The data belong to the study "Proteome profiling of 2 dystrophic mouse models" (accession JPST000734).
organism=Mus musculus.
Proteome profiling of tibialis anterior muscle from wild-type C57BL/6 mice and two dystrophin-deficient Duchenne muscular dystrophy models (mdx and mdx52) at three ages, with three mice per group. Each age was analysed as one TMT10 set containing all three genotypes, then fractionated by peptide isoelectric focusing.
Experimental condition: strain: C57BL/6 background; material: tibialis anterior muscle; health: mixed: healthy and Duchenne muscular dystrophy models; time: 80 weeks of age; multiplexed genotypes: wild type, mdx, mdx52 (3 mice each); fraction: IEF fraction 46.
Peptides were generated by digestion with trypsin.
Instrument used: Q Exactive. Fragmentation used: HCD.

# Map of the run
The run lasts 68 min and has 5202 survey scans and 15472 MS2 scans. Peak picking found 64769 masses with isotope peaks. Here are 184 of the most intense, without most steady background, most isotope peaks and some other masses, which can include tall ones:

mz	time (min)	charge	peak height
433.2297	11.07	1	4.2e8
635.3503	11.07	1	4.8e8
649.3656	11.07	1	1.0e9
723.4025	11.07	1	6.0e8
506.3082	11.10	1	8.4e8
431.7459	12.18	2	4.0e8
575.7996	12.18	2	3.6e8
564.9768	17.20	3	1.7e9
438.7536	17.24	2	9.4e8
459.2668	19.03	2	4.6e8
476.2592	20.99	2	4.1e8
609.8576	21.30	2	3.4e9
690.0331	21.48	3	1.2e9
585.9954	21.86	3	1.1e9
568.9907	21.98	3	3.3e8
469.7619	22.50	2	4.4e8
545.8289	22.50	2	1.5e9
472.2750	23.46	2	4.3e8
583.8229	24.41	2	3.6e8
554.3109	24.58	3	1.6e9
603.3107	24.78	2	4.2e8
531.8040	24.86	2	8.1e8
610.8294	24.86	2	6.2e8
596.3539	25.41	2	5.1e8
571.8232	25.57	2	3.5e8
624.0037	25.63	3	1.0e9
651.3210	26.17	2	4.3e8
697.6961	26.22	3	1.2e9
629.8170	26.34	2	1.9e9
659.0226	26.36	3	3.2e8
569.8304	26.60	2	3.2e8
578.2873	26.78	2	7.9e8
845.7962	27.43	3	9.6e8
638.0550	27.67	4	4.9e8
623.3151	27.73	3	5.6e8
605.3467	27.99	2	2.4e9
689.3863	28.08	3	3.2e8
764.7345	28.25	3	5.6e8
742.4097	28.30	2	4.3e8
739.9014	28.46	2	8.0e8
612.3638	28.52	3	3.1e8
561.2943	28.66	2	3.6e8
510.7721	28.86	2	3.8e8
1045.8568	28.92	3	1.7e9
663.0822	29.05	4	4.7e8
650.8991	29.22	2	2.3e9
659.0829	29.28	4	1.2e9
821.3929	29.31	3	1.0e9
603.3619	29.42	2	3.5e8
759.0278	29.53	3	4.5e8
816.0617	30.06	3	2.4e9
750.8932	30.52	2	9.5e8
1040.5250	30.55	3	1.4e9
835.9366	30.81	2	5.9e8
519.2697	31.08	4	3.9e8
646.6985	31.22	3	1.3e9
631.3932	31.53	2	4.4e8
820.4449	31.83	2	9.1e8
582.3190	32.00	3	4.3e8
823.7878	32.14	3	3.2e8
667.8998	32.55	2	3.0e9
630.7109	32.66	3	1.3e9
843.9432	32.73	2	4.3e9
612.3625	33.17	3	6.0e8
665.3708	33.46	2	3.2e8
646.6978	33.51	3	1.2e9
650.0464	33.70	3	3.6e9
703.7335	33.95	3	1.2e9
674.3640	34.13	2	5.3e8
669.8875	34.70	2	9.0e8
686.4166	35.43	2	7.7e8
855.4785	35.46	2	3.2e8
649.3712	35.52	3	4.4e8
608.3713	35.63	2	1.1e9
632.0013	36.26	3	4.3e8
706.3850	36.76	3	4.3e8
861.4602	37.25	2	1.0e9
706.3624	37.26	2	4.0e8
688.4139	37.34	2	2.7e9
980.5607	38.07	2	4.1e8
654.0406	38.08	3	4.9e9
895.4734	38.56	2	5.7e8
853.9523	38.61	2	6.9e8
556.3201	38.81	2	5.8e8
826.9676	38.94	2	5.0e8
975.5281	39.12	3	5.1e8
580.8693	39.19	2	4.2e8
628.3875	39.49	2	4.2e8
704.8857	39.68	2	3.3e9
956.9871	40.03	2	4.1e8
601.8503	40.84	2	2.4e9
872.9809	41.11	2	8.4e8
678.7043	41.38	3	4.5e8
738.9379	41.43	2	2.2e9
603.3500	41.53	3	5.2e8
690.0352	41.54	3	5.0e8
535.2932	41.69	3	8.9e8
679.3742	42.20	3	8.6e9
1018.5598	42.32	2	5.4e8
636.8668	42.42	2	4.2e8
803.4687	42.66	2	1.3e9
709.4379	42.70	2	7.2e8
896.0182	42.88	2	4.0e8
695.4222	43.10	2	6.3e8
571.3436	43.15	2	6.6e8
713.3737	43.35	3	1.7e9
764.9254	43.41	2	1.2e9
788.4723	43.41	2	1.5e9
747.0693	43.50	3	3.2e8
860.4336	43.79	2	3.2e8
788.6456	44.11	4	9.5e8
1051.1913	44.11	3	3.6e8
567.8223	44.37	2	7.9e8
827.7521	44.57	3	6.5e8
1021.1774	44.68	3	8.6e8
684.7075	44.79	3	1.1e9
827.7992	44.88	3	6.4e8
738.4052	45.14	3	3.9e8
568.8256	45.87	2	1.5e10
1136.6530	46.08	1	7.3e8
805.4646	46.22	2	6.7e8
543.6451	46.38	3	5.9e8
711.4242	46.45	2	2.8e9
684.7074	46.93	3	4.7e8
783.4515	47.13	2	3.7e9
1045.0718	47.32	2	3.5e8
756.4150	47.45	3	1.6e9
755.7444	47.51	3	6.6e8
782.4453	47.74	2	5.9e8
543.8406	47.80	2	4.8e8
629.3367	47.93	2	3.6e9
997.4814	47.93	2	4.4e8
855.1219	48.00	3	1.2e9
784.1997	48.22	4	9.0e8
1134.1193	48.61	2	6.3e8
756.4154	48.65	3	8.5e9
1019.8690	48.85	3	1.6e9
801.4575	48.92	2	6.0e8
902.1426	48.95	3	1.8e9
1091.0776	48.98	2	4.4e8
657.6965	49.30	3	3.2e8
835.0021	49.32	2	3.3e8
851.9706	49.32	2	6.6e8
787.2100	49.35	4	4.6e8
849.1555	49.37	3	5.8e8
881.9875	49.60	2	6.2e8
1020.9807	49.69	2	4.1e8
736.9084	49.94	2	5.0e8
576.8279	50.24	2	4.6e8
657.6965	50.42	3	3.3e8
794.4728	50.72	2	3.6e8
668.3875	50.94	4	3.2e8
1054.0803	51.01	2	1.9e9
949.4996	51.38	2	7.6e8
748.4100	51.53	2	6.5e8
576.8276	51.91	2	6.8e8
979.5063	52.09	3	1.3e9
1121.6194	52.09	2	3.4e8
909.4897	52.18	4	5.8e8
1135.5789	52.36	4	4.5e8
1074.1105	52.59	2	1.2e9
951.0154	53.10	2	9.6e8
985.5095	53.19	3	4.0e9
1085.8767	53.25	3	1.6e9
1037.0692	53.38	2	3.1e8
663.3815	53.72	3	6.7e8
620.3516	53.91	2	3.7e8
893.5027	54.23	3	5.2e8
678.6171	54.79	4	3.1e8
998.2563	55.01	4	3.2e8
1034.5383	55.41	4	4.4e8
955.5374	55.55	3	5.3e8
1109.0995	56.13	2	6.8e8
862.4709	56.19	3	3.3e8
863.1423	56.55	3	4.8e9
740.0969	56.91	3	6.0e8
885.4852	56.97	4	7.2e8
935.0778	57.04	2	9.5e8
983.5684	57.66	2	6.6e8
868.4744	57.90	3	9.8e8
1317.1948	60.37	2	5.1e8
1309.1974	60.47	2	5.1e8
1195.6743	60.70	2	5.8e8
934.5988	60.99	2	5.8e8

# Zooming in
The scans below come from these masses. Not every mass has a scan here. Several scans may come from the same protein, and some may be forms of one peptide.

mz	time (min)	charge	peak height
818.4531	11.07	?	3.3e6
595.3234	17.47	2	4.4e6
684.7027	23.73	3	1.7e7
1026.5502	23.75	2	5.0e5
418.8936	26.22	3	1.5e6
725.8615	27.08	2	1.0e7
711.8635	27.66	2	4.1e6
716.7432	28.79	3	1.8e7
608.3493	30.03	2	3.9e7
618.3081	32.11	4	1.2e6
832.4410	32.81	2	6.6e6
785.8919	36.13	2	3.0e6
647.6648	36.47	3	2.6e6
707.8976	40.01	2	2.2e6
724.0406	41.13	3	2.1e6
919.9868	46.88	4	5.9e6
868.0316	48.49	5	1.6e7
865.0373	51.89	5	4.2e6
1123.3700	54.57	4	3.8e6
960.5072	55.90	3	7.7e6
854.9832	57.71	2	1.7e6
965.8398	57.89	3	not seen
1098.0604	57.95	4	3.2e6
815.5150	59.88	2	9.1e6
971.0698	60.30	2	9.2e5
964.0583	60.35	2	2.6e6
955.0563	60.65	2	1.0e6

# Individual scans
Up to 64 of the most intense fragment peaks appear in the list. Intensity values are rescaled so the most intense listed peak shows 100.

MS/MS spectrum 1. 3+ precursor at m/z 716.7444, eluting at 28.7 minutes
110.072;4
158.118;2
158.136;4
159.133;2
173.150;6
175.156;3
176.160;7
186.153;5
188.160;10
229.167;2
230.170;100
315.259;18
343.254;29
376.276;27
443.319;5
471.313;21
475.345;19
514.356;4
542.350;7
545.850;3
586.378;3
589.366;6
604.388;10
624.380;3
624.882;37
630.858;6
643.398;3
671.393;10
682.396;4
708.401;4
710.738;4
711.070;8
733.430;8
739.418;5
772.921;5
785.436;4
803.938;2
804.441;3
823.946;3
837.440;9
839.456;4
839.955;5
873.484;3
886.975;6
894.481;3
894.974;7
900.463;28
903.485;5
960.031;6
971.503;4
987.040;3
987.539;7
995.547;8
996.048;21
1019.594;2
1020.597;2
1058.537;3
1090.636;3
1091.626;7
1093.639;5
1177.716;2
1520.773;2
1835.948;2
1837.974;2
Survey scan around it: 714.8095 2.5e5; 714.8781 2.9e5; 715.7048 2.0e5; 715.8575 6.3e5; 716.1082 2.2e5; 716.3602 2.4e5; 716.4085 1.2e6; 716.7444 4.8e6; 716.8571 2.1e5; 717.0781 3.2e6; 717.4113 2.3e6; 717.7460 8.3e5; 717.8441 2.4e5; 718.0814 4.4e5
What it could be:
1) [TMT6plex]-LQAENDASK[TMT6plex]EEVK[TMT6plex] | very high
Peak labels: 230.170: cleaved tag | 315.259: a1+ | 343.254: b1+ | 376.276: y1+ | 443.319: a2+ | 471.313: b2+ | 475.345: y2+ | 514.356: a3+ | 542.350: b3+ | 545.850: y5++ | 586.378: y3-H2O+ | 589.366: y6++ | 604.388: y3+ | 624.882: y7++ | 643.398: a4+ | 671.393: b4+ | 682.396: y8++ | 708.401: b9++ | 710.738: prec-H2O+++ | 711.070: prec-NH3+++ | 733.430: y4+ | 739.418: y9++ | 772.921: b10++ | 785.436: b5+ | 803.938: y10++ | 804.441: y10++ M+1 | 837.440: b11++ | 839.456: y11++ | 839.955: y11++ M+1 | 886.975: b12++ | 894.481: y12-H2O++ | 894.974: y12-NH3++ | 900.463: b6+ | 903.485: y12++ | 971.503: b7+ | 1058.537: b8+ | 1177.716: y6+

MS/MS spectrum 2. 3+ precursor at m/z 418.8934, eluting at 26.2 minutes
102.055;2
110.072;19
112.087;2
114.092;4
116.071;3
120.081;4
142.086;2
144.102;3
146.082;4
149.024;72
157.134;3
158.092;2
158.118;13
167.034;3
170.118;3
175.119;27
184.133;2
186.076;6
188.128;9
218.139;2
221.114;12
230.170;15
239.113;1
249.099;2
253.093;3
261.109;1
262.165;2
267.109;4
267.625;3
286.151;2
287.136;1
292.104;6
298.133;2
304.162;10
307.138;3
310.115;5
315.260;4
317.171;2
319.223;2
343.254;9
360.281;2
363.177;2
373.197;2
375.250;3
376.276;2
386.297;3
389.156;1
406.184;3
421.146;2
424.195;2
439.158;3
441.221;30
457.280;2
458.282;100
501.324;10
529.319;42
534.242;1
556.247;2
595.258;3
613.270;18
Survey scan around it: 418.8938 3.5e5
What it could be:
1) [TMT6plex]-LDAIGDHER | very high
Peak labels: 102.055: imm E | 110.072: imm H | 112.087: imm R-NH3 | 158.092: y1-NH3+ | 175.119: y1+ | 221.114: y3++ | 230.170: cleaved tag | 239.113: int. HE-CO | 249.099: int. HE-H2O | 253.093: int. DH | 267.109: int. HE | 286.151: y2-H2O+ | 287.136: y2-NH3+ | 298.133: y5-H2O++ | 304.162: y2+ | 307.138: y5++ | 310.115: int. GDH | 315.260: a1+ | 343.254: b1+ | 424.195: y3-NH3+ | 439.158: int. GDHE | 441.221: y3+ | 458.282: b2+ | 501.324: a3+ | 529.319: b3+ | 556.247: y4+ | 595.258: y5-H2O+ | 613.270: y5+

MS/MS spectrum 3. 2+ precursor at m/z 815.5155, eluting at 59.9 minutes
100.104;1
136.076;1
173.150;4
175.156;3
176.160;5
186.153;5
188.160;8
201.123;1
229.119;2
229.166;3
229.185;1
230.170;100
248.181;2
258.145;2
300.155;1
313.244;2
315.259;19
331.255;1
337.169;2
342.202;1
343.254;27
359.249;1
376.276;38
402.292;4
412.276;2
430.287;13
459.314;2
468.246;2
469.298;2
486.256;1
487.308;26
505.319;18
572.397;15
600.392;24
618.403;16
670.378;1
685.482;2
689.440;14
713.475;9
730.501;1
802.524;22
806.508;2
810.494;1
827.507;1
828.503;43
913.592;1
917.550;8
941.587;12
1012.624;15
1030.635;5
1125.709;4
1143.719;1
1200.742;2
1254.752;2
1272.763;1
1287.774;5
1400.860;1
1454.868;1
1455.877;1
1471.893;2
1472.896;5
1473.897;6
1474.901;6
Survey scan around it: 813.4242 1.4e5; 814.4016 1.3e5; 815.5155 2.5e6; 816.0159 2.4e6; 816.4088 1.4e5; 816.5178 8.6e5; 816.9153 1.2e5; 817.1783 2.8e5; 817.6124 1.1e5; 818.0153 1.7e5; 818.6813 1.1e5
What it could be:
1) [TMT6plex]-LSGLLDLALEK[TMT6plex] | very high
Peak labels: 201.123: int. LD-CO | 229.119: int. LD | 230.170: cleaved tag | 258.145: int. SGL | 300.155: int. DLA | 315.259: a1+ | 342.202: int. LLD | 343.254: b1+ | 359.249: y1-NH3+ | 376.276: y1+ | 402.292: a2+ | 412.276: b2-H2O+ | 430.287: b2+ | 459.314: a3+ | 469.298: b3-H2O+ | 487.308: b3+ | 505.319: y2+ | 572.397: a4+ | 600.392: b4+ | 618.403: y3+ | 685.482: a5+ | 689.440: y4+ | 713.475: b5+ | 802.524: y5+ | 806.508: prec-H2O++ | 810.494: b6-H2O+ | 828.503: b6+ | 913.592: a7+ | 917.550: y6+ | 941.587: b7+ | 1012.624: b8+ | 1030.635: y7+ | 1125.709: b9+ | 1143.719: y8+ | 1200.742: y9+ | 1254.752: b10+ | 1287.774: y10+

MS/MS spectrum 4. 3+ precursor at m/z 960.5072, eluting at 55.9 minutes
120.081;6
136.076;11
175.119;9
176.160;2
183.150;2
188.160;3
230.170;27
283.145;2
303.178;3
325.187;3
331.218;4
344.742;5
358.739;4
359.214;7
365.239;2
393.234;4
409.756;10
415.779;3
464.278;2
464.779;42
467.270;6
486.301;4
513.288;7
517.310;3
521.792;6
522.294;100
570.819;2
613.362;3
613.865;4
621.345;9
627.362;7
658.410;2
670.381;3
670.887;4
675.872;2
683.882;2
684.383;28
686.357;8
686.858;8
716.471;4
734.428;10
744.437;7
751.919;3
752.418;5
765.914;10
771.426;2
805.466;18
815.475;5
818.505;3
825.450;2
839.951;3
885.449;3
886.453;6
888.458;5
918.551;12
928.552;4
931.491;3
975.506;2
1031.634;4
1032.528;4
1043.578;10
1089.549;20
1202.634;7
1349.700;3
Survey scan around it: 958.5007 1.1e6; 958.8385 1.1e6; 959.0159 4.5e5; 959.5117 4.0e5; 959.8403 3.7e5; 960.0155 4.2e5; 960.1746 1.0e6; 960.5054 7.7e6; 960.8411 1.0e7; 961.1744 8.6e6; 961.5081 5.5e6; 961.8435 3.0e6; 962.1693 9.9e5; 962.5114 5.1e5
What it could be:
1) [TMT6plex]-EK[TMT6plex]PDDPLNYFIGGC[Carbamidomethyl]AGGLTLGAR | very high
Peak labels: 120.081: imm F | 136.076: imm Y | 175.119: y1+ | 230.170: cleaved tag | 303.178: y3+ | 325.187: int. PLN | 331.218: a1+ | 358.739: b2++ | 359.214: b1+ | 464.779: b4++ | 513.288: b5-H2O++ | 517.310: y5+ | 522.294: b5++ | 570.819: b6++ | 613.362: y6-NH3+ | 627.362: b7++ | 675.872: b8-NH3++ | 684.383: b8++ | 716.471: b2+ | 744.437: y8+ | 765.914: b9++ | 815.475: y9+ | 928.552: b4+ | 975.506: y10+ | 1032.528: y11+ | 1043.578: b5+ | 1089.549: y12+ | 1202.634: y13+ | 1349.700: y14+

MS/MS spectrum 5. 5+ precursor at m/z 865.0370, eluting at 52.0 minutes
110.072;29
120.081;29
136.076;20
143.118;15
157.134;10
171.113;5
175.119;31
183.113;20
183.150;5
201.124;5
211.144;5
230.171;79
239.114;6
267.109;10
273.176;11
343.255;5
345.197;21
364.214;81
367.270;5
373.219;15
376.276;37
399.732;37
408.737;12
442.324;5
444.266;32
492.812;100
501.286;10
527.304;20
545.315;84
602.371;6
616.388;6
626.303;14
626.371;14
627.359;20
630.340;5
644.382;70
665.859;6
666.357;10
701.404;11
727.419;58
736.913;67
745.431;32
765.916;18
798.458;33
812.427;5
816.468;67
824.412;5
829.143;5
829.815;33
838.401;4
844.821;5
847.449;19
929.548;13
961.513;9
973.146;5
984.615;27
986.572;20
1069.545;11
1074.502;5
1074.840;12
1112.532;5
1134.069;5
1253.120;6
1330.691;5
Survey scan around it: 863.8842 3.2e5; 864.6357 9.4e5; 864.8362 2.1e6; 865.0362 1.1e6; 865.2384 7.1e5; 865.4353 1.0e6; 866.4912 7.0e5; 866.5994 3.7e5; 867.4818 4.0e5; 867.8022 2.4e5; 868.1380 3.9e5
What it could be:
1) [TMT6plex]-DVTVTAIGIGDMFHETHESEN[Deamidated]LYSIAC[Carbamidomethyl]DK[TMT6plex]PQQVR via the M+1 peak | moderate
2) [TMT6plex]-DVTVTAIGIGDMFHETHESENLYSIAC[Carbamidomethyl]DK[TMT6plex]PQQVR via the M+2 peak | very low
Peak labels for the first candidate: 110.072: imm H | 120.081: imm F | 136.076: imm Y | 143.118: int. IG-CO | 171.113: int. IG | 175.119: y1+ | 183.113: int. VT-H2O | 201.124: int. VT | 230.171: cleaved tag | 239.114: int. TH | 267.109: int. HE | 345.197: b1+ | 444.266: b2+ | 492.812: y6++ | 527.304: b3-H2O+ | 545.315: b3+ | 616.388: a4+ | 626.371: b4-H2O+ | 627.359: y5+ | 630.340: y8++ | 644.382: b4+ | 665.859: y9++ | 666.357: y9++ M+1 | 727.419: b5-H2O+ | 745.431: b5+ | 765.916: y11++ | 798.458: b6-H2O+ | 816.468: b6+ | 847.449: y12++ | 929.548: b7+ | 961.513: y14++ | 984.615: y6+ | 986.572: b8+ | 1069.545: y16++ | 1074.502: b27+++ | 1074.840: b27+++ M+1 | 1134.069: y17++ | 1253.120: y19++

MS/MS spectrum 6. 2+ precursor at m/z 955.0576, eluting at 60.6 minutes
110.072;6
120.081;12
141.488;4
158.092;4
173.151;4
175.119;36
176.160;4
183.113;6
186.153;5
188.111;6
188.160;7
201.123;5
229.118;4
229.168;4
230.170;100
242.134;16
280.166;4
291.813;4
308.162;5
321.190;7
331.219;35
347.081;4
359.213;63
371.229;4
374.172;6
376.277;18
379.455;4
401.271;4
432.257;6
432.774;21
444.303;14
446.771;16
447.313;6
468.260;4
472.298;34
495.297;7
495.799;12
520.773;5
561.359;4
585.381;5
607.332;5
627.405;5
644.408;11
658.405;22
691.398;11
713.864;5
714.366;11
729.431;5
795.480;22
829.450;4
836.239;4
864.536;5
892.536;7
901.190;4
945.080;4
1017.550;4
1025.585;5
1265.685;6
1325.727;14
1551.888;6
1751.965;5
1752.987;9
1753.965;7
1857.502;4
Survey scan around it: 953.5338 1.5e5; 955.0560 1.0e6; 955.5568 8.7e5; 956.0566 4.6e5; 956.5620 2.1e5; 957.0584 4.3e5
What it could be:
1) [TMT6plex]-ELID[Dehydrated]LPPFEIVTGVR | high
Peak labels: 120.081: imm F | 158.092: y1-NH3+ | 175.119: y1+ | 230.170: cleaved tag | 308.162: int. D[Dehydrated]LP | 331.219: a1+ | 359.213: b1+ | 371.229: int. IVTG | 374.172: int. PFE | 432.257: y4+ | 444.303: a2+ | 472.298: b2+ | 585.381: b3+ | 644.408: y6+ | 795.480: b5+ | 864.536: a6+ | 892.536: b6+ | 1265.685: b9+

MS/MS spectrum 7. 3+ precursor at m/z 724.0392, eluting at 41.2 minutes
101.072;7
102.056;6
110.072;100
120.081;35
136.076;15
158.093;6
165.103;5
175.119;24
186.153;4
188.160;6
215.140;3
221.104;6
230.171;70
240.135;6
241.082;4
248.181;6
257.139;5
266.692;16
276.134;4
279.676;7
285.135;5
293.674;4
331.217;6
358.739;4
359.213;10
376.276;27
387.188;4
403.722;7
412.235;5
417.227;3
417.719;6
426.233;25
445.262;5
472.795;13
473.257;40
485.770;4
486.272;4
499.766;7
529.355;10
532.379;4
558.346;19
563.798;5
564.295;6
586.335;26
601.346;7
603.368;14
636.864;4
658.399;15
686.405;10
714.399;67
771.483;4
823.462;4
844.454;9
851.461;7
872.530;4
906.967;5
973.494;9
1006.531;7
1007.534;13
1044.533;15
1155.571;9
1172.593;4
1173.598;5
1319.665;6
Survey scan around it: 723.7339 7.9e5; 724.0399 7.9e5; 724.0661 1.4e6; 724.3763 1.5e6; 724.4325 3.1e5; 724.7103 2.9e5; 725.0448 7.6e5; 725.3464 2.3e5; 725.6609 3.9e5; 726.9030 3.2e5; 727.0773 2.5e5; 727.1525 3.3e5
What it could be:
1) [TMT6plex]-ENIQHFQAEEEANLLR | very high
Peak labels: 101.072: imm Q | 102.056: imm E | 110.072: imm H | 120.081: imm F | 158.093: y1-NH3+ | 175.119: y1+ | 230.171: cleaved tag | 257.139: int. HF-CO | 276.134: int. FQ | 285.135: int. HF | 331.217: a1+ | 359.213: b1+ | 417.227: b5-H2O++ | 417.719: b5-NH3++ | 426.233: b5++ | 445.262: a2+ | 473.257: b2+ | 499.766: b6++ | 558.346: a3+ | 563.798: b7++ | 564.295: b7++ M+1 | 586.335: b3+ | 686.405: a4+ | 714.399: b4+ | 823.462: a5+ | 844.454: y7+ | 851.461: b5+ | 973.494: y8+ | 1044.533: y9+ | 1155.571: y10-NH3+ | 1172.593: y10+ | 1173.598: y10+ M+1 | 1319.665: y11+

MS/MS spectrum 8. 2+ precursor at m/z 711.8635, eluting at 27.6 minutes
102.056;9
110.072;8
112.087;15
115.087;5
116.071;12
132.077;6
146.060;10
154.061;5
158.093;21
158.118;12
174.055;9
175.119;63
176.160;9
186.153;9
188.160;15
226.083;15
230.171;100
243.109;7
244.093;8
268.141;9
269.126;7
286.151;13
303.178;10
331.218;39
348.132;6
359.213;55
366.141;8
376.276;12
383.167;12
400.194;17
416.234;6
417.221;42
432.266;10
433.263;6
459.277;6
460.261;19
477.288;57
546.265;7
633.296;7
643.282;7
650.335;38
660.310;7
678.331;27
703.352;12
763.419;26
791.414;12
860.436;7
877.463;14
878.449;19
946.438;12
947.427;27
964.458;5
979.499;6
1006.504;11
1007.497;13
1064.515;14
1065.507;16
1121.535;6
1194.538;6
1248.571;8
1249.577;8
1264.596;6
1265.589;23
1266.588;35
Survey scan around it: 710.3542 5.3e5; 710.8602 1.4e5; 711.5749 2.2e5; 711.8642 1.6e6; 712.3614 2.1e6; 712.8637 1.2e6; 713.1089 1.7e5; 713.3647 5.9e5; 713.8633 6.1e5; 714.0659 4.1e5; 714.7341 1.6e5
What it could be:
1) [TMT6plex]-ETW[Trp->Kynurenin]LNENQR | high
Peak labels: 102.056: imm E | 112.087: imm R-NH3 | 158.093: y1-NH3+ | 175.119: y1+ | 226.083: int. NE-H2O | 230.171: cleaved tag | 243.109: int. NQ | 244.093: int. NE | 286.151: y2-NH3+ | 303.178: y2+ | 331.218: a1+ | 359.213: b1+ | 400.194: y3-NH3+ | 417.221: y3+ | 432.266: a2+ | 460.261: b2+ | 546.265: y4+ | 643.282: y5-NH3+ | 650.335: b3+ | 660.310: y5+ | 703.352: prec-NH3++ | 763.419: b4+ | 860.436: b5-NH3+ | 877.463: b5+ | 946.438: y7-NH3+ | 1006.504: b6+ | 1064.515: y8+

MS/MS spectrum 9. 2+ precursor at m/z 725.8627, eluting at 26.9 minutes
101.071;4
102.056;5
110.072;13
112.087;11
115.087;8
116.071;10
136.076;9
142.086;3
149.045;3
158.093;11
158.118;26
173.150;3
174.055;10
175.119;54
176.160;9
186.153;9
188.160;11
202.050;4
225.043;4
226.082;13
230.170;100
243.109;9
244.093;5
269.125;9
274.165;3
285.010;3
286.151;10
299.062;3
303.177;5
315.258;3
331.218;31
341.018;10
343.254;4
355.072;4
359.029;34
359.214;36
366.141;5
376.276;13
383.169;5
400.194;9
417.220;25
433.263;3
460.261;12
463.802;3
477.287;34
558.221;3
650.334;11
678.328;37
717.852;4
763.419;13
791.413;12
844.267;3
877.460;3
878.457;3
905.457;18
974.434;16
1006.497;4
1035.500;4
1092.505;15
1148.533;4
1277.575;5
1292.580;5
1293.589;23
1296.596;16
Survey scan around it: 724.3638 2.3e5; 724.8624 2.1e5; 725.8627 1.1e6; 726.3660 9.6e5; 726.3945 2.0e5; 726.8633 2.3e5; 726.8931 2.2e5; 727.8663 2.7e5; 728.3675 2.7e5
Compared with scan 8, the neutral mass is about 28.00 Da heavier. Recurring here: that scan's b1+, b2+, y1+, y2+ and y3+. Shifted by that mass: scan 8's b3+ to 678.328, b4+ to 791.413, b5+ to 905.457, y8+ to 1092.505.
What it could be:
1) [TMT6plex]-ETW[Dioxidation]LNENQR | high
Peak labels: 101.071: imm Q | 102.056: imm E | 112.087: imm R-NH3 | 158.093: y1-NH3+ | 175.119: y1+ | 230.170: cleaved tag | 286.151: y2-NH3+ | 303.177: y2+ | 331.218: a1+ | 359.214: b1+ | 400.194: y3-NH3+ | 417.220: y3+ | 460.261: b2+ | 650.334: a3+ | 678.328: b3+ | 763.419: a4+ | 791.413: b4+ | 877.460: a5+ | 878.457: a5+ M+1 | 905.457: b5+ | 974.434: y7-NH3+ | 1092.505: y8+ | 1148.533: b7+

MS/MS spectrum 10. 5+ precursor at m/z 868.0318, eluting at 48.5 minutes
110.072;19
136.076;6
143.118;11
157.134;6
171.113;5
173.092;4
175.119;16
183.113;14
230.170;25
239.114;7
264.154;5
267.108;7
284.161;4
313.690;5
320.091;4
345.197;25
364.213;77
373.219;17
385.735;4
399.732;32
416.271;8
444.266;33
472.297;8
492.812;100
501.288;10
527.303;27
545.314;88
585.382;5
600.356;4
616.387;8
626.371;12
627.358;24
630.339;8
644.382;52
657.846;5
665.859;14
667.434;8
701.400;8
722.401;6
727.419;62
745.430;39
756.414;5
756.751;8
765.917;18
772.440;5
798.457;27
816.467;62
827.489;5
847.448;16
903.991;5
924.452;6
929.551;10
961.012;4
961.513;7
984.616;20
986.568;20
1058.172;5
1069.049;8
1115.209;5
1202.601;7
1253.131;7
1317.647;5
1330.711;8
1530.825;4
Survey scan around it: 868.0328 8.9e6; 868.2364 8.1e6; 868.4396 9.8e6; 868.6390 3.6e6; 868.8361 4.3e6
What it could be:
1) [TMT6plex]-DVTVTAIGIGDM[Oxidation]FHETHESEN[Deamidated]LYSIAC[Carbamidomethyl]DK[TMT6plex]PQQVR | low
2) [TMT6plex]-DVTVTAIGIGDM[Oxidation]FHETHESENLYSIAC[Carbamidomethyl]DK[TMT6plex]PQQVR via the M+1 peak | very low
Peak labels for the first candidate: 110.072: imm H | 136.076: imm Y | 143.118: int. IG-CO | 171.113: int. IG | 173.092: int. TA | 175.119: y1+ | 230.170: cleaved tag | 239.114: int. TH | 267.108: int. HE | 320.091: int. GDM[Oxidation] | 345.197: b1+ | 416.271: a2+ | 444.266: b2+ | 492.812: y6++ | 527.303: b3-H2O+ | 545.314: b3+ | 616.387: a4+ | 626.371: b4-H2O+ | 627.358: y5+ | 630.339: y8++ | 644.382: b4+ | 665.859: y9++ | 722.401: y10++ | 727.419: b5-H2O+ | 745.430: b5+ | 765.917: y11++ | 798.457: b6-H2O+ | 816.467: b6+ | 847.448: y12++ | 903.991: y13++ | 924.452: y21+++ | 929.551: b7+ | 961.513: y14++ | 984.616: y6+ | 986.568: b8+ | 1202.601: y18++ | 1317.647: y20++ | 1330.711: y9+ | 1530.825: y11+

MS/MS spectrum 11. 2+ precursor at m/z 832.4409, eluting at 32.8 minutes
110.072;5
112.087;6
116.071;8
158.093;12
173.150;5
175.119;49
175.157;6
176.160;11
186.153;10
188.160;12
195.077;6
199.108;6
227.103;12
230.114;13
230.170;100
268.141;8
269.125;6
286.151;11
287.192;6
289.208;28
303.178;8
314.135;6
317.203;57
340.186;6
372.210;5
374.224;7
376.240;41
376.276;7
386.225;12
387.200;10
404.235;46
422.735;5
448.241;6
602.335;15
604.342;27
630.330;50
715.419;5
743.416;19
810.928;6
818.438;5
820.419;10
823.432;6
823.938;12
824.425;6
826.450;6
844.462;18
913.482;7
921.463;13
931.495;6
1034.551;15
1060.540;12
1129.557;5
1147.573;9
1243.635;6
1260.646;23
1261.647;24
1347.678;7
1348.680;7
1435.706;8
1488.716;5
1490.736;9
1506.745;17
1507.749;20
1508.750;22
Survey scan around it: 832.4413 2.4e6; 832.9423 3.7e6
What it could be:
1) [TMT6plex]-SSPELTSESLTQR | very high
Peak labels: 112.087: imm R-NH3 | 158.093: y1-NH3+ | 175.119: y1+ | 199.108: int. PE-CO | 227.103: int. PE | 230.114: int. TQ | 230.170: cleaved tag | 286.151: y2-NH3+ | 289.208: a1+ | 303.178: y2+ | 314.135: int. SPE | 317.203: b1+ | 340.186: int. PEL | 376.240: a2+ | 386.225: b2-H2O+ | 387.200: y3-NH3+ | 404.235: b2+ | 602.335: a4+ | 604.342: y5+ | 630.330: b4+ | 715.419: a5+ | 743.416: b5+ | 820.419: y7+ | 823.432: prec-H2O++ | 823.938: prec-H2O++ M+1 | 826.450: b6-H2O+ | 844.462: b6+ | 913.482: b7-H2O+ | 921.463: y8+ | 931.495: b7+ | 1034.551: y9+ | 1060.540: b8+ | 1129.557: b9-H2O+ | 1147.573: b9+ | 1260.646: b10+ | 1261.647: b10+ M+1 | 1347.678: y12+ | 1348.680: y12+ M+1

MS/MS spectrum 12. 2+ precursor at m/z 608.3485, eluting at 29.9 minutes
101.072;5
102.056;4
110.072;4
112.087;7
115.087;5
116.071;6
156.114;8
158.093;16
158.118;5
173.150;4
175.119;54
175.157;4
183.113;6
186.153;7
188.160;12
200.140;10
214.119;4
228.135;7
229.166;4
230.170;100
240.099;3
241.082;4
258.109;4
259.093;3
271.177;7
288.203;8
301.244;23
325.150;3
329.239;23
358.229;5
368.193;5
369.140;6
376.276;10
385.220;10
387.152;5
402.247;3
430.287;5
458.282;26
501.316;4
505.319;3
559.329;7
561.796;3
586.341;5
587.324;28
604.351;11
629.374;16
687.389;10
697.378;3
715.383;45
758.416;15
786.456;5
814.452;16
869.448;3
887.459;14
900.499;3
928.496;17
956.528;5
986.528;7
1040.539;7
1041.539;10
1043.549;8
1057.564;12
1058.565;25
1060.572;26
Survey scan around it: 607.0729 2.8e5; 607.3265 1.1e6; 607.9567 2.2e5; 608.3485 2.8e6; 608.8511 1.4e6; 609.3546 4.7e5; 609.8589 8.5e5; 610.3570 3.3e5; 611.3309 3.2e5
What it could be:
1) [TMT6plex]-VEEQVNLR | very high
Peak labels: 101.072: imm Q | 102.056: imm E | 112.087: imm R-NH3 | 158.093: y1-NH3+ | 175.119: y1+ | 200.140: int. QV-CO | 214.119: int. VN | 228.135: int. QV | 230.170: cleaved tag | 240.099: int. EQ-H2O | 241.082: int. EE-H2O | 258.109: int. EQ | 259.093: int. EE | 271.177: y2-NH3+ | 288.203: y2+ | 301.244: a1+ | 329.239: b1+ | 369.140: int. EEQ-H2O | 385.220: y3-NH3+ | 387.152: int. EEQ | 402.247: y3+ | 430.287: a2+ | 458.282: b2+ | 501.316: y4+ | 559.329: a3+ | 587.324: b3+ | 629.374: y5+ | 687.389: a4+ | 697.378: b4-H2O+ | 715.383: b4+ | 758.416: y6+ | 786.456: a5+ | 814.452: b5+ | 869.448: y7-H2O+ | 887.459: y7+ | 900.499: a6+ | 928.496: b6+

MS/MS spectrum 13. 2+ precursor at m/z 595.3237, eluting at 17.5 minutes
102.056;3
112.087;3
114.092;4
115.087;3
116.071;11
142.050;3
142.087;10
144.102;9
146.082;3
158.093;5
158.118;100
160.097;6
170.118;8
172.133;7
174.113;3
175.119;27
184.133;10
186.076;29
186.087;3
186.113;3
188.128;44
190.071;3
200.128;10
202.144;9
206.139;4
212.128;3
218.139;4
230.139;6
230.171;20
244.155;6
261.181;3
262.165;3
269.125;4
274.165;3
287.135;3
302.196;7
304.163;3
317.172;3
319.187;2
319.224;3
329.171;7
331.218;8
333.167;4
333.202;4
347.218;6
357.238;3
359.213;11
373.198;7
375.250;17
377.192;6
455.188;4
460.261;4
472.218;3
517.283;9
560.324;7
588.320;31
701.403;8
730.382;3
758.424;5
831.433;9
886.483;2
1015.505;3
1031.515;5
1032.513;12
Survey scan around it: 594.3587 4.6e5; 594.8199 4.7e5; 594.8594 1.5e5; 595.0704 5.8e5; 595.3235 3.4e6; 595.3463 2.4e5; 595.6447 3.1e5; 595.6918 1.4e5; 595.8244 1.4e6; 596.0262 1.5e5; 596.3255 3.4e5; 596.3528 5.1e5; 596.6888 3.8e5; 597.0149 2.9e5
What it could be:
1) [TMT6plex]-ETGAIGQER | very high
Peak labels: 102.056: imm E | 112.087: imm R-NH3 | 158.093: y1-NH3+ | 175.119: y1+ | 230.171: cleaved tag | 287.135: y2-NH3+ | 304.163: y2+ | 331.218: a1+ | 359.213: b1+ | 460.261: b2+ | 472.218: y4-NH3+ | 517.283: b3+ | 560.324: a4+ | 588.320: b4+ | 701.403: b5+ | 730.382: y7+ | 758.424: b6+ | 831.433: y8+ | 886.483: b7+

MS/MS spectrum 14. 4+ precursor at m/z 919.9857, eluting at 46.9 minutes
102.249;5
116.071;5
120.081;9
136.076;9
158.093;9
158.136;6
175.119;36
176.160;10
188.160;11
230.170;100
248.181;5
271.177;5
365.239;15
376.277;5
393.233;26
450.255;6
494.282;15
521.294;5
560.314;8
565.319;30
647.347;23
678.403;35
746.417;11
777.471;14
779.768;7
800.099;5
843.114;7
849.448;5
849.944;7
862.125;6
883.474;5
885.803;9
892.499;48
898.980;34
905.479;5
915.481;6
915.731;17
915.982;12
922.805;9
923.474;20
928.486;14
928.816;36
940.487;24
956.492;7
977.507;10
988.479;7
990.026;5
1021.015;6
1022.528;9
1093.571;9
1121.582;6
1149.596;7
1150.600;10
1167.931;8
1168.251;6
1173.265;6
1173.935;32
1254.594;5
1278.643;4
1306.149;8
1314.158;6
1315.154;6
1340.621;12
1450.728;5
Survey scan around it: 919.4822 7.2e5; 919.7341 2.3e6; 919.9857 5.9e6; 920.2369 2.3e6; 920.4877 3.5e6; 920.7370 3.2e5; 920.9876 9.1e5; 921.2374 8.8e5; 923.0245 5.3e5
What it could be:
1) [TMT6plex]-YTALVDQEEK[TMT6plex]EDVK[TMT6plex]SC[Carbamidomethyl]AEFVSGSQLR via the M+1 peak | very high
Peak labels: 120.081: imm F | 136.076: imm Y | 158.093: y1-NH3+ | 175.119: y1+ | 230.170: cleaved tag | 271.177: y2-NH3+ | 365.239: a1+ | 393.233: b1+ | 494.282: b2+ | 560.314: y5+ | 565.319: b3+ | 647.347: y6+ | 678.403: b4+ | 746.417: y7+ | 777.471: b5+ | 800.099: y17+++ | 843.114: y18+++ | 849.448: y13++ | 849.944: y13++ M+1 | 892.499: b6+ | 898.980: y14++ | 915.481: prec-NH3++++ | 915.731: prec-NH3++++ M+1 | 915.982: prec-NH3++++ M+2 | 928.486: b18+++ | 928.816: y20+++ | 940.487: b12++ | 956.492: y15++ | 977.507: b19+++ | 990.026: b13++ | 1021.015: y16++ | 1022.528: y9+ | 1093.571: y10+ | 1149.596: b8+ | 1150.600: b8+ M+1 | 1167.931: b25+++ | 1278.643: b9+ | 1340.621: y12+

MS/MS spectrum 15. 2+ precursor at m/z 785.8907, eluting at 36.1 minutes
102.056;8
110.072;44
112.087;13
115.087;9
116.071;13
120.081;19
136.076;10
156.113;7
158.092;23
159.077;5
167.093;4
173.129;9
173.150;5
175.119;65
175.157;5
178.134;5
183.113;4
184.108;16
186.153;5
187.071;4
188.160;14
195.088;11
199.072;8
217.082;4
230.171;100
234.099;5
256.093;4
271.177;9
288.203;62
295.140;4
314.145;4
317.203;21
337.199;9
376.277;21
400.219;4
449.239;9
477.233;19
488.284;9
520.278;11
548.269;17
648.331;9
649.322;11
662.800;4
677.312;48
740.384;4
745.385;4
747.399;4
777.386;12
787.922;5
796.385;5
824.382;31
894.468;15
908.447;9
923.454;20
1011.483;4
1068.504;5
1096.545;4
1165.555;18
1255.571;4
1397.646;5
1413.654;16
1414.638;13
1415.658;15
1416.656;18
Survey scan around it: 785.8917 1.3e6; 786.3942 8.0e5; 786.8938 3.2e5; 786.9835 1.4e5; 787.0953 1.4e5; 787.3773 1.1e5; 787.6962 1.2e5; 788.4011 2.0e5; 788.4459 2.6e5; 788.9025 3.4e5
What it could be:
1) [TMT6plex]-SC[Carbamidomethyl]AEFVSGSQ[Deamidated]LR | high
Peak labels: 102.056: imm E | 112.087: imm R-NH3 | 120.081: imm F | 158.092: y1-NH3+ | 175.119: y1+ | 199.072: int. SQ[Deamidated]-H2O | 217.082: int. SQ[Deamidated] | 230.171: cleaved tag | 271.177: y2-NH3+ | 288.203: y2+ | 317.203: b1+ | 400.219: y3-NH3+ | 449.239: a2+ | 477.233: b2+ | 520.278: a3+ | 548.269: b3+ | 648.331: y6+ | 649.322: a4+ | 677.312: b4+ | 747.399: y7+ | 796.385: a5+ | 824.382: b5+ | 894.468: y8+ | 923.454: b6+

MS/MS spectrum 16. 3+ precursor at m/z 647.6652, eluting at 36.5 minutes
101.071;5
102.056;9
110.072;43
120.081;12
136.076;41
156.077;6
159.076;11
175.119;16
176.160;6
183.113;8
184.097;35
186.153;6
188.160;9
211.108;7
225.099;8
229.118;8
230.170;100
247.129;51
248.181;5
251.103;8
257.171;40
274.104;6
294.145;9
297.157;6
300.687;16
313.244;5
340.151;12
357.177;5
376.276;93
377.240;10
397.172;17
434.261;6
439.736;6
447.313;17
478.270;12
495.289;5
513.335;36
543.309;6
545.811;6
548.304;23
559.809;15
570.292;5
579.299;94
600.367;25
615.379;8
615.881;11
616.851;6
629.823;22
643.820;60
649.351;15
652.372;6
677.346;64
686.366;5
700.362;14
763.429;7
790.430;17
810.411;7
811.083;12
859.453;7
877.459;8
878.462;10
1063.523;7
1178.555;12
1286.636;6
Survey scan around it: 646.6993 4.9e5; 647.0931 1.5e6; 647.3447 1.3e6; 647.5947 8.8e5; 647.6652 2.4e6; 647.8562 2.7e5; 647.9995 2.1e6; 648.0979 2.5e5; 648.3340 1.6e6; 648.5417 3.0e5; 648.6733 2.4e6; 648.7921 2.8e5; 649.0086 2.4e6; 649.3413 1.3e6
What it could be:
1) [TMT6plex]-FGNELSADDYSHK[TMT6plex] | very high
Peak labels: 102.056: imm E | 110.072: imm H | 120.081: imm F | 136.076: imm Y | 159.076: int. SA | 225.099: int. SH | 230.170: cleaved tag | 251.103: int. YS | 257.171: y2++ | 274.104: int. SAD | 300.687: y3++ | 357.177: int. NEL | 376.276: y1+ | 377.240: b1+ | 434.261: b2+ | 439.736: y5++ | 513.335: y2+ | 548.304: b3+ | 600.367: y3+ | 649.351: a4+ | 677.346: b4+ | 763.429: y4+ | 790.430: b5+ | 859.453: b6-H2O+ | 877.459: b6+ | 878.462: y5+ | 1063.523: b8+ | 1178.555: b9+

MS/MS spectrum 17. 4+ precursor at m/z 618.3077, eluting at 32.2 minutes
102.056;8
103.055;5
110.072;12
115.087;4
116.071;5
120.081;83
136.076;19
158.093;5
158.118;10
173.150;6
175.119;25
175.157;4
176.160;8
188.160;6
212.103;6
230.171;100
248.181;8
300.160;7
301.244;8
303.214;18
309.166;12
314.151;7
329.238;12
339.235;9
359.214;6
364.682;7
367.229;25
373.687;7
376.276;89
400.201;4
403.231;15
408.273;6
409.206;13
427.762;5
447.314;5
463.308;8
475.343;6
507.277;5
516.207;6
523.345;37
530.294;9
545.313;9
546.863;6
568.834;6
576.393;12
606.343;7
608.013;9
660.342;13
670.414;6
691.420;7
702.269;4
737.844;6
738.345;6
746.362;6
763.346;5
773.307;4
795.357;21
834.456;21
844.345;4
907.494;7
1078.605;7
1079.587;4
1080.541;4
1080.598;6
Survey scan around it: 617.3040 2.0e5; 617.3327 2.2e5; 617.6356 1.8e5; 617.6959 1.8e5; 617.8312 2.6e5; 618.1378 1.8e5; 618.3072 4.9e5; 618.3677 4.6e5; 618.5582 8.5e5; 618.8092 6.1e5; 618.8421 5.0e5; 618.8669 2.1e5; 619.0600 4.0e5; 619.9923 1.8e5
What it could be:
1) [TMT6plex]-HYSEAAADREDDPNFFK[TMT6plex] | very high
Peak labels: 102.056: imm E | 110.072: imm H | 120.081: imm F | 136.076: imm Y | 212.103: int. PN | 230.171: cleaved tag | 300.160: b3-H2O++ | 309.166: b3++ | 339.235: a1+ | 364.682: b4-H2O++ | 367.229: b1+ | 373.687: b4++ | 376.276: y1+ | 400.201: b5-H2O++ | 409.206: b5++ | 516.207: int. DRED | 523.345: y2+ | 530.294: b2+ | 670.414: y3+ | 737.844: b11++ | 738.345: b11++ M+1 | 746.362: b4+ | 795.357: b12++

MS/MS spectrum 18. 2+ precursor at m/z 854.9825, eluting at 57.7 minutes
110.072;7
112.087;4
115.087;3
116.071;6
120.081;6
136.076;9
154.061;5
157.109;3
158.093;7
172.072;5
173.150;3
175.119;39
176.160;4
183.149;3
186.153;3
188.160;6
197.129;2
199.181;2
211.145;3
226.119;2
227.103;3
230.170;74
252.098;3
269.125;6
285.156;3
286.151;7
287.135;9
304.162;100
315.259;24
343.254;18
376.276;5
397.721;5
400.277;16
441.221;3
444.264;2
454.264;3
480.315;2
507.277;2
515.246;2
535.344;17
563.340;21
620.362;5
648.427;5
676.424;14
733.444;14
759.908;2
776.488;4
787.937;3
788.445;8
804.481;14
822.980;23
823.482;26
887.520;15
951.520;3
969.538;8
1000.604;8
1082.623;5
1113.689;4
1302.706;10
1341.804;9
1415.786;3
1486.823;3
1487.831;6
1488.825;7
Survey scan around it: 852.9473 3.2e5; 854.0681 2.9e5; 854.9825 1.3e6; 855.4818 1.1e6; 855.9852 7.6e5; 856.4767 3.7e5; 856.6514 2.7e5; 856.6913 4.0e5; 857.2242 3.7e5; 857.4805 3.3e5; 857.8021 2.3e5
What it could be:
1) [TMT6plex]-IGYLGAM[Oxidation]LLLDER | very high
Peak labels: 112.087: imm R-NH3 | 136.076: imm Y | 157.109: y1-H2O+ | 158.093: y1-NH3+ | 175.119: y1+ | 230.170: cleaved tag | 286.151: y2-H2O+ | 287.135: y2-NH3+ | 304.162: y2+ | 315.259: a1+ | 343.254: b1+ | 400.277: b2+ | 515.246: y4-NH3+ | 535.344: a3+ | 563.340: b3+ | 648.427: a4+ | 676.424: b4+ | 733.444: b5+ | 776.488: a6+ | 804.481: b6+ | 822.980: prec-CH4SO++ | 823.482: prec-CH4SO++ M+1 | 887.520: b7-CH4SO+ | 951.520: b7+ | 969.538: y9-CH4SO+ | 1000.604: b8-CH4SO+ | 1082.623: y10-CH4SO+ | 1113.689: b9-CH4SO+ | 1302.706: y12-CH4SO+ | 1341.804: b11-CH4SO+

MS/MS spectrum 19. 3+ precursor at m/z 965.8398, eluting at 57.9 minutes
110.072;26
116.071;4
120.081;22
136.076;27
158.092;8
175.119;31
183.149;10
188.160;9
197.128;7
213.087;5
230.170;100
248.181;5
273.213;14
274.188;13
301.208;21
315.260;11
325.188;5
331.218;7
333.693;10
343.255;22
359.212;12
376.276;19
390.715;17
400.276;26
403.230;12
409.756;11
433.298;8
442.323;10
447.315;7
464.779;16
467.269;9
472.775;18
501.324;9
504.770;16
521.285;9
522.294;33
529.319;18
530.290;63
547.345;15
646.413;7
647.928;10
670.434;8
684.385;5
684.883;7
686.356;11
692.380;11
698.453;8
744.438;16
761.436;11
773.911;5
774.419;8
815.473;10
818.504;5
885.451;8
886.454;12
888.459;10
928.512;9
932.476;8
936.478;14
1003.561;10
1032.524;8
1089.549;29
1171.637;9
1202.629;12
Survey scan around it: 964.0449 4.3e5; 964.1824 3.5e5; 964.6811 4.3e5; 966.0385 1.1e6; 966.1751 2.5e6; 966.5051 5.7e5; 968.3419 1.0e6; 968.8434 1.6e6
Relative to scan 4, this peptide measures about 16.00 Da heavier. Recurring here: scan 4's b1+, y1+, y8+, y9+, y11+, y12+ and y13+. Moved by the same mass, divided by the ion's charge: that scan's b4++ to 472.775, b5++ to 530.290, b8++ to 692.380, b9++ to 773.911.
What it could be:
1) [TMT6plex]-EK[TMT6plex]P[Oxidation]DDPLNYFIGGC[Carbamidomethyl]AGGLTLGAR | low
2) [TMT6plex]-EK[TMT6plex]PDDP[Oxidation]LNYFIGGC[Carbamidomethyl]AGGLTLGAR | very low
Peak labels for the first candidate: 120.081: imm F | 136.076: imm Y | 158.092: y1-NH3+ | 175.119: y1+ | 230.170: cleaved tag | 325.188: int. PLN | 331.218: a1+ | 359.212: b1+ | 472.775: b4++ | 521.285: b5-H2O++ | 530.290: b5++ | 692.380: b8++ | 698.453: b2-H2O+ | 744.438: y8+ | 773.911: b9++ | 774.419: b9++ M+1 | 815.473: y9+ | 1032.524: y11+ | 1089.549: y12+ | 1202.629: y13+

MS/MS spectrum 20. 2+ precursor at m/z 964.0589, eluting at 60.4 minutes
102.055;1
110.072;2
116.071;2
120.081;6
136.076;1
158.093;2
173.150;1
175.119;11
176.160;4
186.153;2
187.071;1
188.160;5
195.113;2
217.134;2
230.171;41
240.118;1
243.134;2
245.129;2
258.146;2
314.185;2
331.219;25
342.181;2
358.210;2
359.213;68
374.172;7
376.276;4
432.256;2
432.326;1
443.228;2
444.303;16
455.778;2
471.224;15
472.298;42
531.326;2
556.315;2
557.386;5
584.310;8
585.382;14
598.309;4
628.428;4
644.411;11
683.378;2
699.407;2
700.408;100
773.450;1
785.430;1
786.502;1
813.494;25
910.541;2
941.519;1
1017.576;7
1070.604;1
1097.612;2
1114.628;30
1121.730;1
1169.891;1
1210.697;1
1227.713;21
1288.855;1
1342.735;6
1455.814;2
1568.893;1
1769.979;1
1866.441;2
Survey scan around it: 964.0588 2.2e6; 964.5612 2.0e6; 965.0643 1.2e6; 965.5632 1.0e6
Relative to scan 6, this peptide measures about 18.00 Da heavier. The peaks in common include that scan's b1+, b2+, b3+, y1+, y4+ and y6+. Moved by the same mass: scan 6's b5+ to 813.494, b6+ to 910.541.
What it could be:
1) [TMT6plex]-ELIDLPPFEIVTGVR | very high
Peak labels: 102.055: imm E | 120.081: imm F | 158.093: y1-NH3+ | 175.119: y1+ | 195.113: int. PP | 217.134: int. PF-CO | 230.171: cleaved tag | 243.134: int. EI | 245.129: int. PF | 258.146: int. VTG | 314.185: y3-NH3+ | 331.219: a1+ | 342.181: int. PPF | 359.213: b1+ | 374.172: int. PFE | 432.256: y4+ | 444.303: a2+ | 471.224: int. PPFE | 472.298: b2+ | 531.326: y5+ | 557.386: a3+ | 584.310: int. PPFEI | 585.382: b3+ | 644.411: y6+ | 683.378: int. PPFEIV | 700.408: b4+ | 773.450: y7+ | 813.494: b5+ | 910.541: b6+ | 1017.576: y9+ | 1114.628: y10+ | 1210.697: y11-NH3+ | 1227.713: y11+ | 1342.735: y12+ | 1455.814: y13+ | 1568.893: y14+

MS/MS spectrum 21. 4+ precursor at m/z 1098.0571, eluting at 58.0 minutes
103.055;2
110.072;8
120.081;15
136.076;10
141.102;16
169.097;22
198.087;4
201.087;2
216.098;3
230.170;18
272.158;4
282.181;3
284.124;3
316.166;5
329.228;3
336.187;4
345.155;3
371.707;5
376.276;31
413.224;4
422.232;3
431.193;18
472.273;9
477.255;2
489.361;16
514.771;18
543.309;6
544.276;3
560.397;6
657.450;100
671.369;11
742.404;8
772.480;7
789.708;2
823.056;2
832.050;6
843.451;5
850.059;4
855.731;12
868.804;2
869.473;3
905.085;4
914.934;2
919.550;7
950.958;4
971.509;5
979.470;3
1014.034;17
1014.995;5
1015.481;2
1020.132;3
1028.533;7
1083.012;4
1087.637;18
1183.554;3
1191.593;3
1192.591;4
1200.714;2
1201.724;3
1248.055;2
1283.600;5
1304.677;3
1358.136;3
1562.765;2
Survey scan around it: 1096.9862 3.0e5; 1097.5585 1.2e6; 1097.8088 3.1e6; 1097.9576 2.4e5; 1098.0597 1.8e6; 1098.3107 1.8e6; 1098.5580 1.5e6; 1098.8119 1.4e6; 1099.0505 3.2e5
What it could be:
1) [TMT6plex]-GGQAQATQGYLEDEH[Oxidation]AGAHAEEAFFNTILPAFDPALK[TMT6plex] | low
2) [TMT6plex]-GGQAQATQGYLEDEHAGAH[Oxidation]AEEAFFNTILPAFDPALK[TMT6plex] | very low
Peak labels for the first candidate: 110.072: imm H | 120.081: imm F | 136.076: imm Y | 141.102: int. PA-CO | 169.097: int. PA | 198.087: int. NT-H2O | 201.087: int. AE | 216.098: int. NT | 230.170: cleaved tag | 282.181: int. LPA | 284.124: int. DPA | 316.166: int. PAF | 329.228: y4++ | 376.276: y1+ | 431.193: int. PAFD | 472.273: b3+ | 489.361: y2+ | 543.309: b4+ | 560.397: y3+ | 657.450: y4+ | 671.369: b5+ | 742.404: b6+ | 772.480: y5+ | 843.451: b7+ | 919.550: y6+ | 971.509: b8+ | 1015.481: b18++ | 1028.533: b9+ | 1087.637: y8+ | 1191.593: b10+ | 1192.591: b10+ M+1 | 1200.714: y9+ | 1304.677: b11+

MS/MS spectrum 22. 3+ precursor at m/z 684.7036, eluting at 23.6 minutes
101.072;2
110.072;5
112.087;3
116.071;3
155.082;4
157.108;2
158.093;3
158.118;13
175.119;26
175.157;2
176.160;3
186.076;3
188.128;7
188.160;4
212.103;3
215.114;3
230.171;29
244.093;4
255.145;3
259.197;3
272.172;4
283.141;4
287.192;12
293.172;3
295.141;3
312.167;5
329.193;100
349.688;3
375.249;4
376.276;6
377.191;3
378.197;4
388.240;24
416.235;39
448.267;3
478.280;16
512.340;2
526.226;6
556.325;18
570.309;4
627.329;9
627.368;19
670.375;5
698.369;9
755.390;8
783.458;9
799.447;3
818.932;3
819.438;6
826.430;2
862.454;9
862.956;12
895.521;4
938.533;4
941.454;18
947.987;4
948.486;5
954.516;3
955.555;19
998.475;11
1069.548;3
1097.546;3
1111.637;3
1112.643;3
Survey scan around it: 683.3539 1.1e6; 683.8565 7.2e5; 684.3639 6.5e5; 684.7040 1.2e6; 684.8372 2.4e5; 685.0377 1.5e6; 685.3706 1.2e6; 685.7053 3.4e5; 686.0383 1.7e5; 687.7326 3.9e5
What it could be:
1) [TMT6plex]-GEPGGAGADGVPGK[TMT6plex]DGPR | very high
Peak labels: 112.087: imm R-NH3 | 155.082: int. PG | 157.108: y1-H2O+ | 158.093: y1-NH3+ | 175.119: y1+ | 212.103: int. PGG | 230.171: cleaved tag | 244.093: int. GAD | 255.145: y2-NH3+ | 259.197: a1+ | 272.172: y2+ | 283.141: int. PGGA | 287.192: b1+ | 312.167: y3-NH3+ | 329.193: y3+ | 388.240: a2+ | 416.235: b2+ | 478.280: y7++ | 512.340: int. PGK[TMT6plex] | 556.325: y9++ | 570.309: b4+ | 627.329: b5+ | 627.368: int. PGK[TMT6plex]D | 670.375: a6+ | 698.369: b6+ | 755.390: b7+ | 818.932: y16++ | 826.430: b8+ | 862.454: b15++ | 862.956: b15++ M+1 | 938.533: y7-NH3+ | 941.454: b9+ | 955.555: y7+ | 998.475: b10+ | 1069.548: a11+ | 1097.546: b11+ | 1111.637: y9+ | 1112.643: y9+ M+1

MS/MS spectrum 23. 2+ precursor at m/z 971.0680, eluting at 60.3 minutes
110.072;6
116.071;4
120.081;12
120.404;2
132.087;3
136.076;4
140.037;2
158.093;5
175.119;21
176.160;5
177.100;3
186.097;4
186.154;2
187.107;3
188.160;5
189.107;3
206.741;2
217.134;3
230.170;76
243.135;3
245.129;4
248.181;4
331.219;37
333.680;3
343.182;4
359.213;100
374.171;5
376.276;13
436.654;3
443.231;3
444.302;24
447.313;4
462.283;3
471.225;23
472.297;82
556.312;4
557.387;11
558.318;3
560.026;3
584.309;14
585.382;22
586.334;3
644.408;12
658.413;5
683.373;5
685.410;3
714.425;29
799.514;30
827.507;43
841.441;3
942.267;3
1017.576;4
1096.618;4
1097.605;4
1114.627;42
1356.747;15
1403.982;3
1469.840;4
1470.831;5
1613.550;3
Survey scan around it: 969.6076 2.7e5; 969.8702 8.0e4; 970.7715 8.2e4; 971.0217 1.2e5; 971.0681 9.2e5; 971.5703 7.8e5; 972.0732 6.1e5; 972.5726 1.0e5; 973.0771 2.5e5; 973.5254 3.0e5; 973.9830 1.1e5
What it could be: not identified

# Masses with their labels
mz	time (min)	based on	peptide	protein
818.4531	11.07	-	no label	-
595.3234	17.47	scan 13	[TMT6plex]-ETGAIGQER	Sptb
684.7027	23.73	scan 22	[TMT6plex]-GEPGGAGADGVPGK[TMT6plex]DGPR	Col3a1
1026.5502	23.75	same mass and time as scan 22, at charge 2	[TMT6plex]-GEPGGAGADGVPGK[TMT6plex]DGPR	Col3a1
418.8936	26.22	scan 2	[TMT6plex]-LDAIGDHER	Xirp1
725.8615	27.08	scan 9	[TMT6plex]-ETW[Dioxidation]LNENQR	Sptb
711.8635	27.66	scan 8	[TMT6plex]-ETW[Trp->Kynurenin]LNENQR	Sptb
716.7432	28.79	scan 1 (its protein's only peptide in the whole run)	[TMT6plex]-LQAENDASK[TMT6plex]EEVK[TMT6plex]	Kif5b (rests on one peptide)
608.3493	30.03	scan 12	[TMT6plex]-VEEQVNLR	Sptb
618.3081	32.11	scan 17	[TMT6plex]-HYSEAAADREDDPNFFK[TMT6plex]	Glud1
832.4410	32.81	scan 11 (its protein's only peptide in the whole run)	[TMT6plex]-SSPELTSESLTQR	Svil (rests on one peptide)
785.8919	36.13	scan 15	[TMT6plex]-SC[Carbamidomethyl]AEFVSGSQ[Deamidated]LR	Atp5pd
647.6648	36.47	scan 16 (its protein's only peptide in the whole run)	[TMT6plex]-FGNELSADDYSHK[TMT6plex]	Plcb4 (rests on one peptide)
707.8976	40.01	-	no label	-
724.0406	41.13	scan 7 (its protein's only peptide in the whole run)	[TMT6plex]-ENIQHFQAEEEANLLR	Taok1 (rests on one peptide)
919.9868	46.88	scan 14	[TMT6plex]-YTALVDQEEK[TMT6plex]EDVK[TMT6plex]SC[Carbamidomethyl]AEFVSGSQLR via the M+1 peak	Atp5pd
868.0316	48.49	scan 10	[TMT6plex]-DVTVTAIGIGDM[Oxidation]FHETHESEN[Deamidated]LYSIAC[Carbamidomethyl]DK[TMT6plex]PQQVR (only a guess)	Col6a2, if the peptide is right
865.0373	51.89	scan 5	[TMT6plex]-DVTVTAIGIGDMFHETHESEN[Deamidated]LYSIAC[Carbamidomethyl]DK[TMT6plex]PQQVR via the M+1 peak (uncertain)	Col6a2
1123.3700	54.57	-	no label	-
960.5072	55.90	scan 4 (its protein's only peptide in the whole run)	[TMT6plex]-EK[TMT6plex]PDDPLNYFIGGC[Carbamidomethyl]AGGLTLGAR	Ndufa11 (rests on one peptide)
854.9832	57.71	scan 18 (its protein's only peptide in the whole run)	[TMT6plex]-IGYLGAM[Oxidation]LLLDER	Ap1g1 (rests on one peptide)
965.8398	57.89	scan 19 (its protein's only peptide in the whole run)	[TMT6plex]-EK[TMT6plex]P[Oxidation]DDPLNYFIGGC[Carbamidomethyl]AGGLTLGAR (uncertain)	Ndufa11, if the peptide is right (rests on one peptide)
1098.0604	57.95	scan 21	[TMT6plex]-GGQAQATQGYLEDEH[Oxidation]AGAHAEEAFFNTILPAFDPALK[TMT6plex] (uncertain)	Apobec2, if the peptide is right
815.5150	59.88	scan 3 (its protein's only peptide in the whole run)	[TMT6plex]-LSGLLDLALEK[TMT6plex]	Amy1 (rests on one peptide)
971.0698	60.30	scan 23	no label	-
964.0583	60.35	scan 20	[TMT6plex]-ELIDLPPFEIVTGVR	Apobec2
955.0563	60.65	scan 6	[TMT6plex]-ELID[Dehydrated]LPPFEIVTGVR	Apobec2

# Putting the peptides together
- Scans 8, 9, 12 and 13: 3 peptides of Spectrin beta chain, erythrocytic (Sptb, P15508). These scans cover residues 427-435, 1416-1423 and 1730-1738 of its 2128 residues.
- Scans 14 and 15: 2 peptides of ATP synthase peripheral stalk subunit d, mitochondrial (Atp5pd, Q9DCX2). These scans cover residues 86-111 of its 161 residues.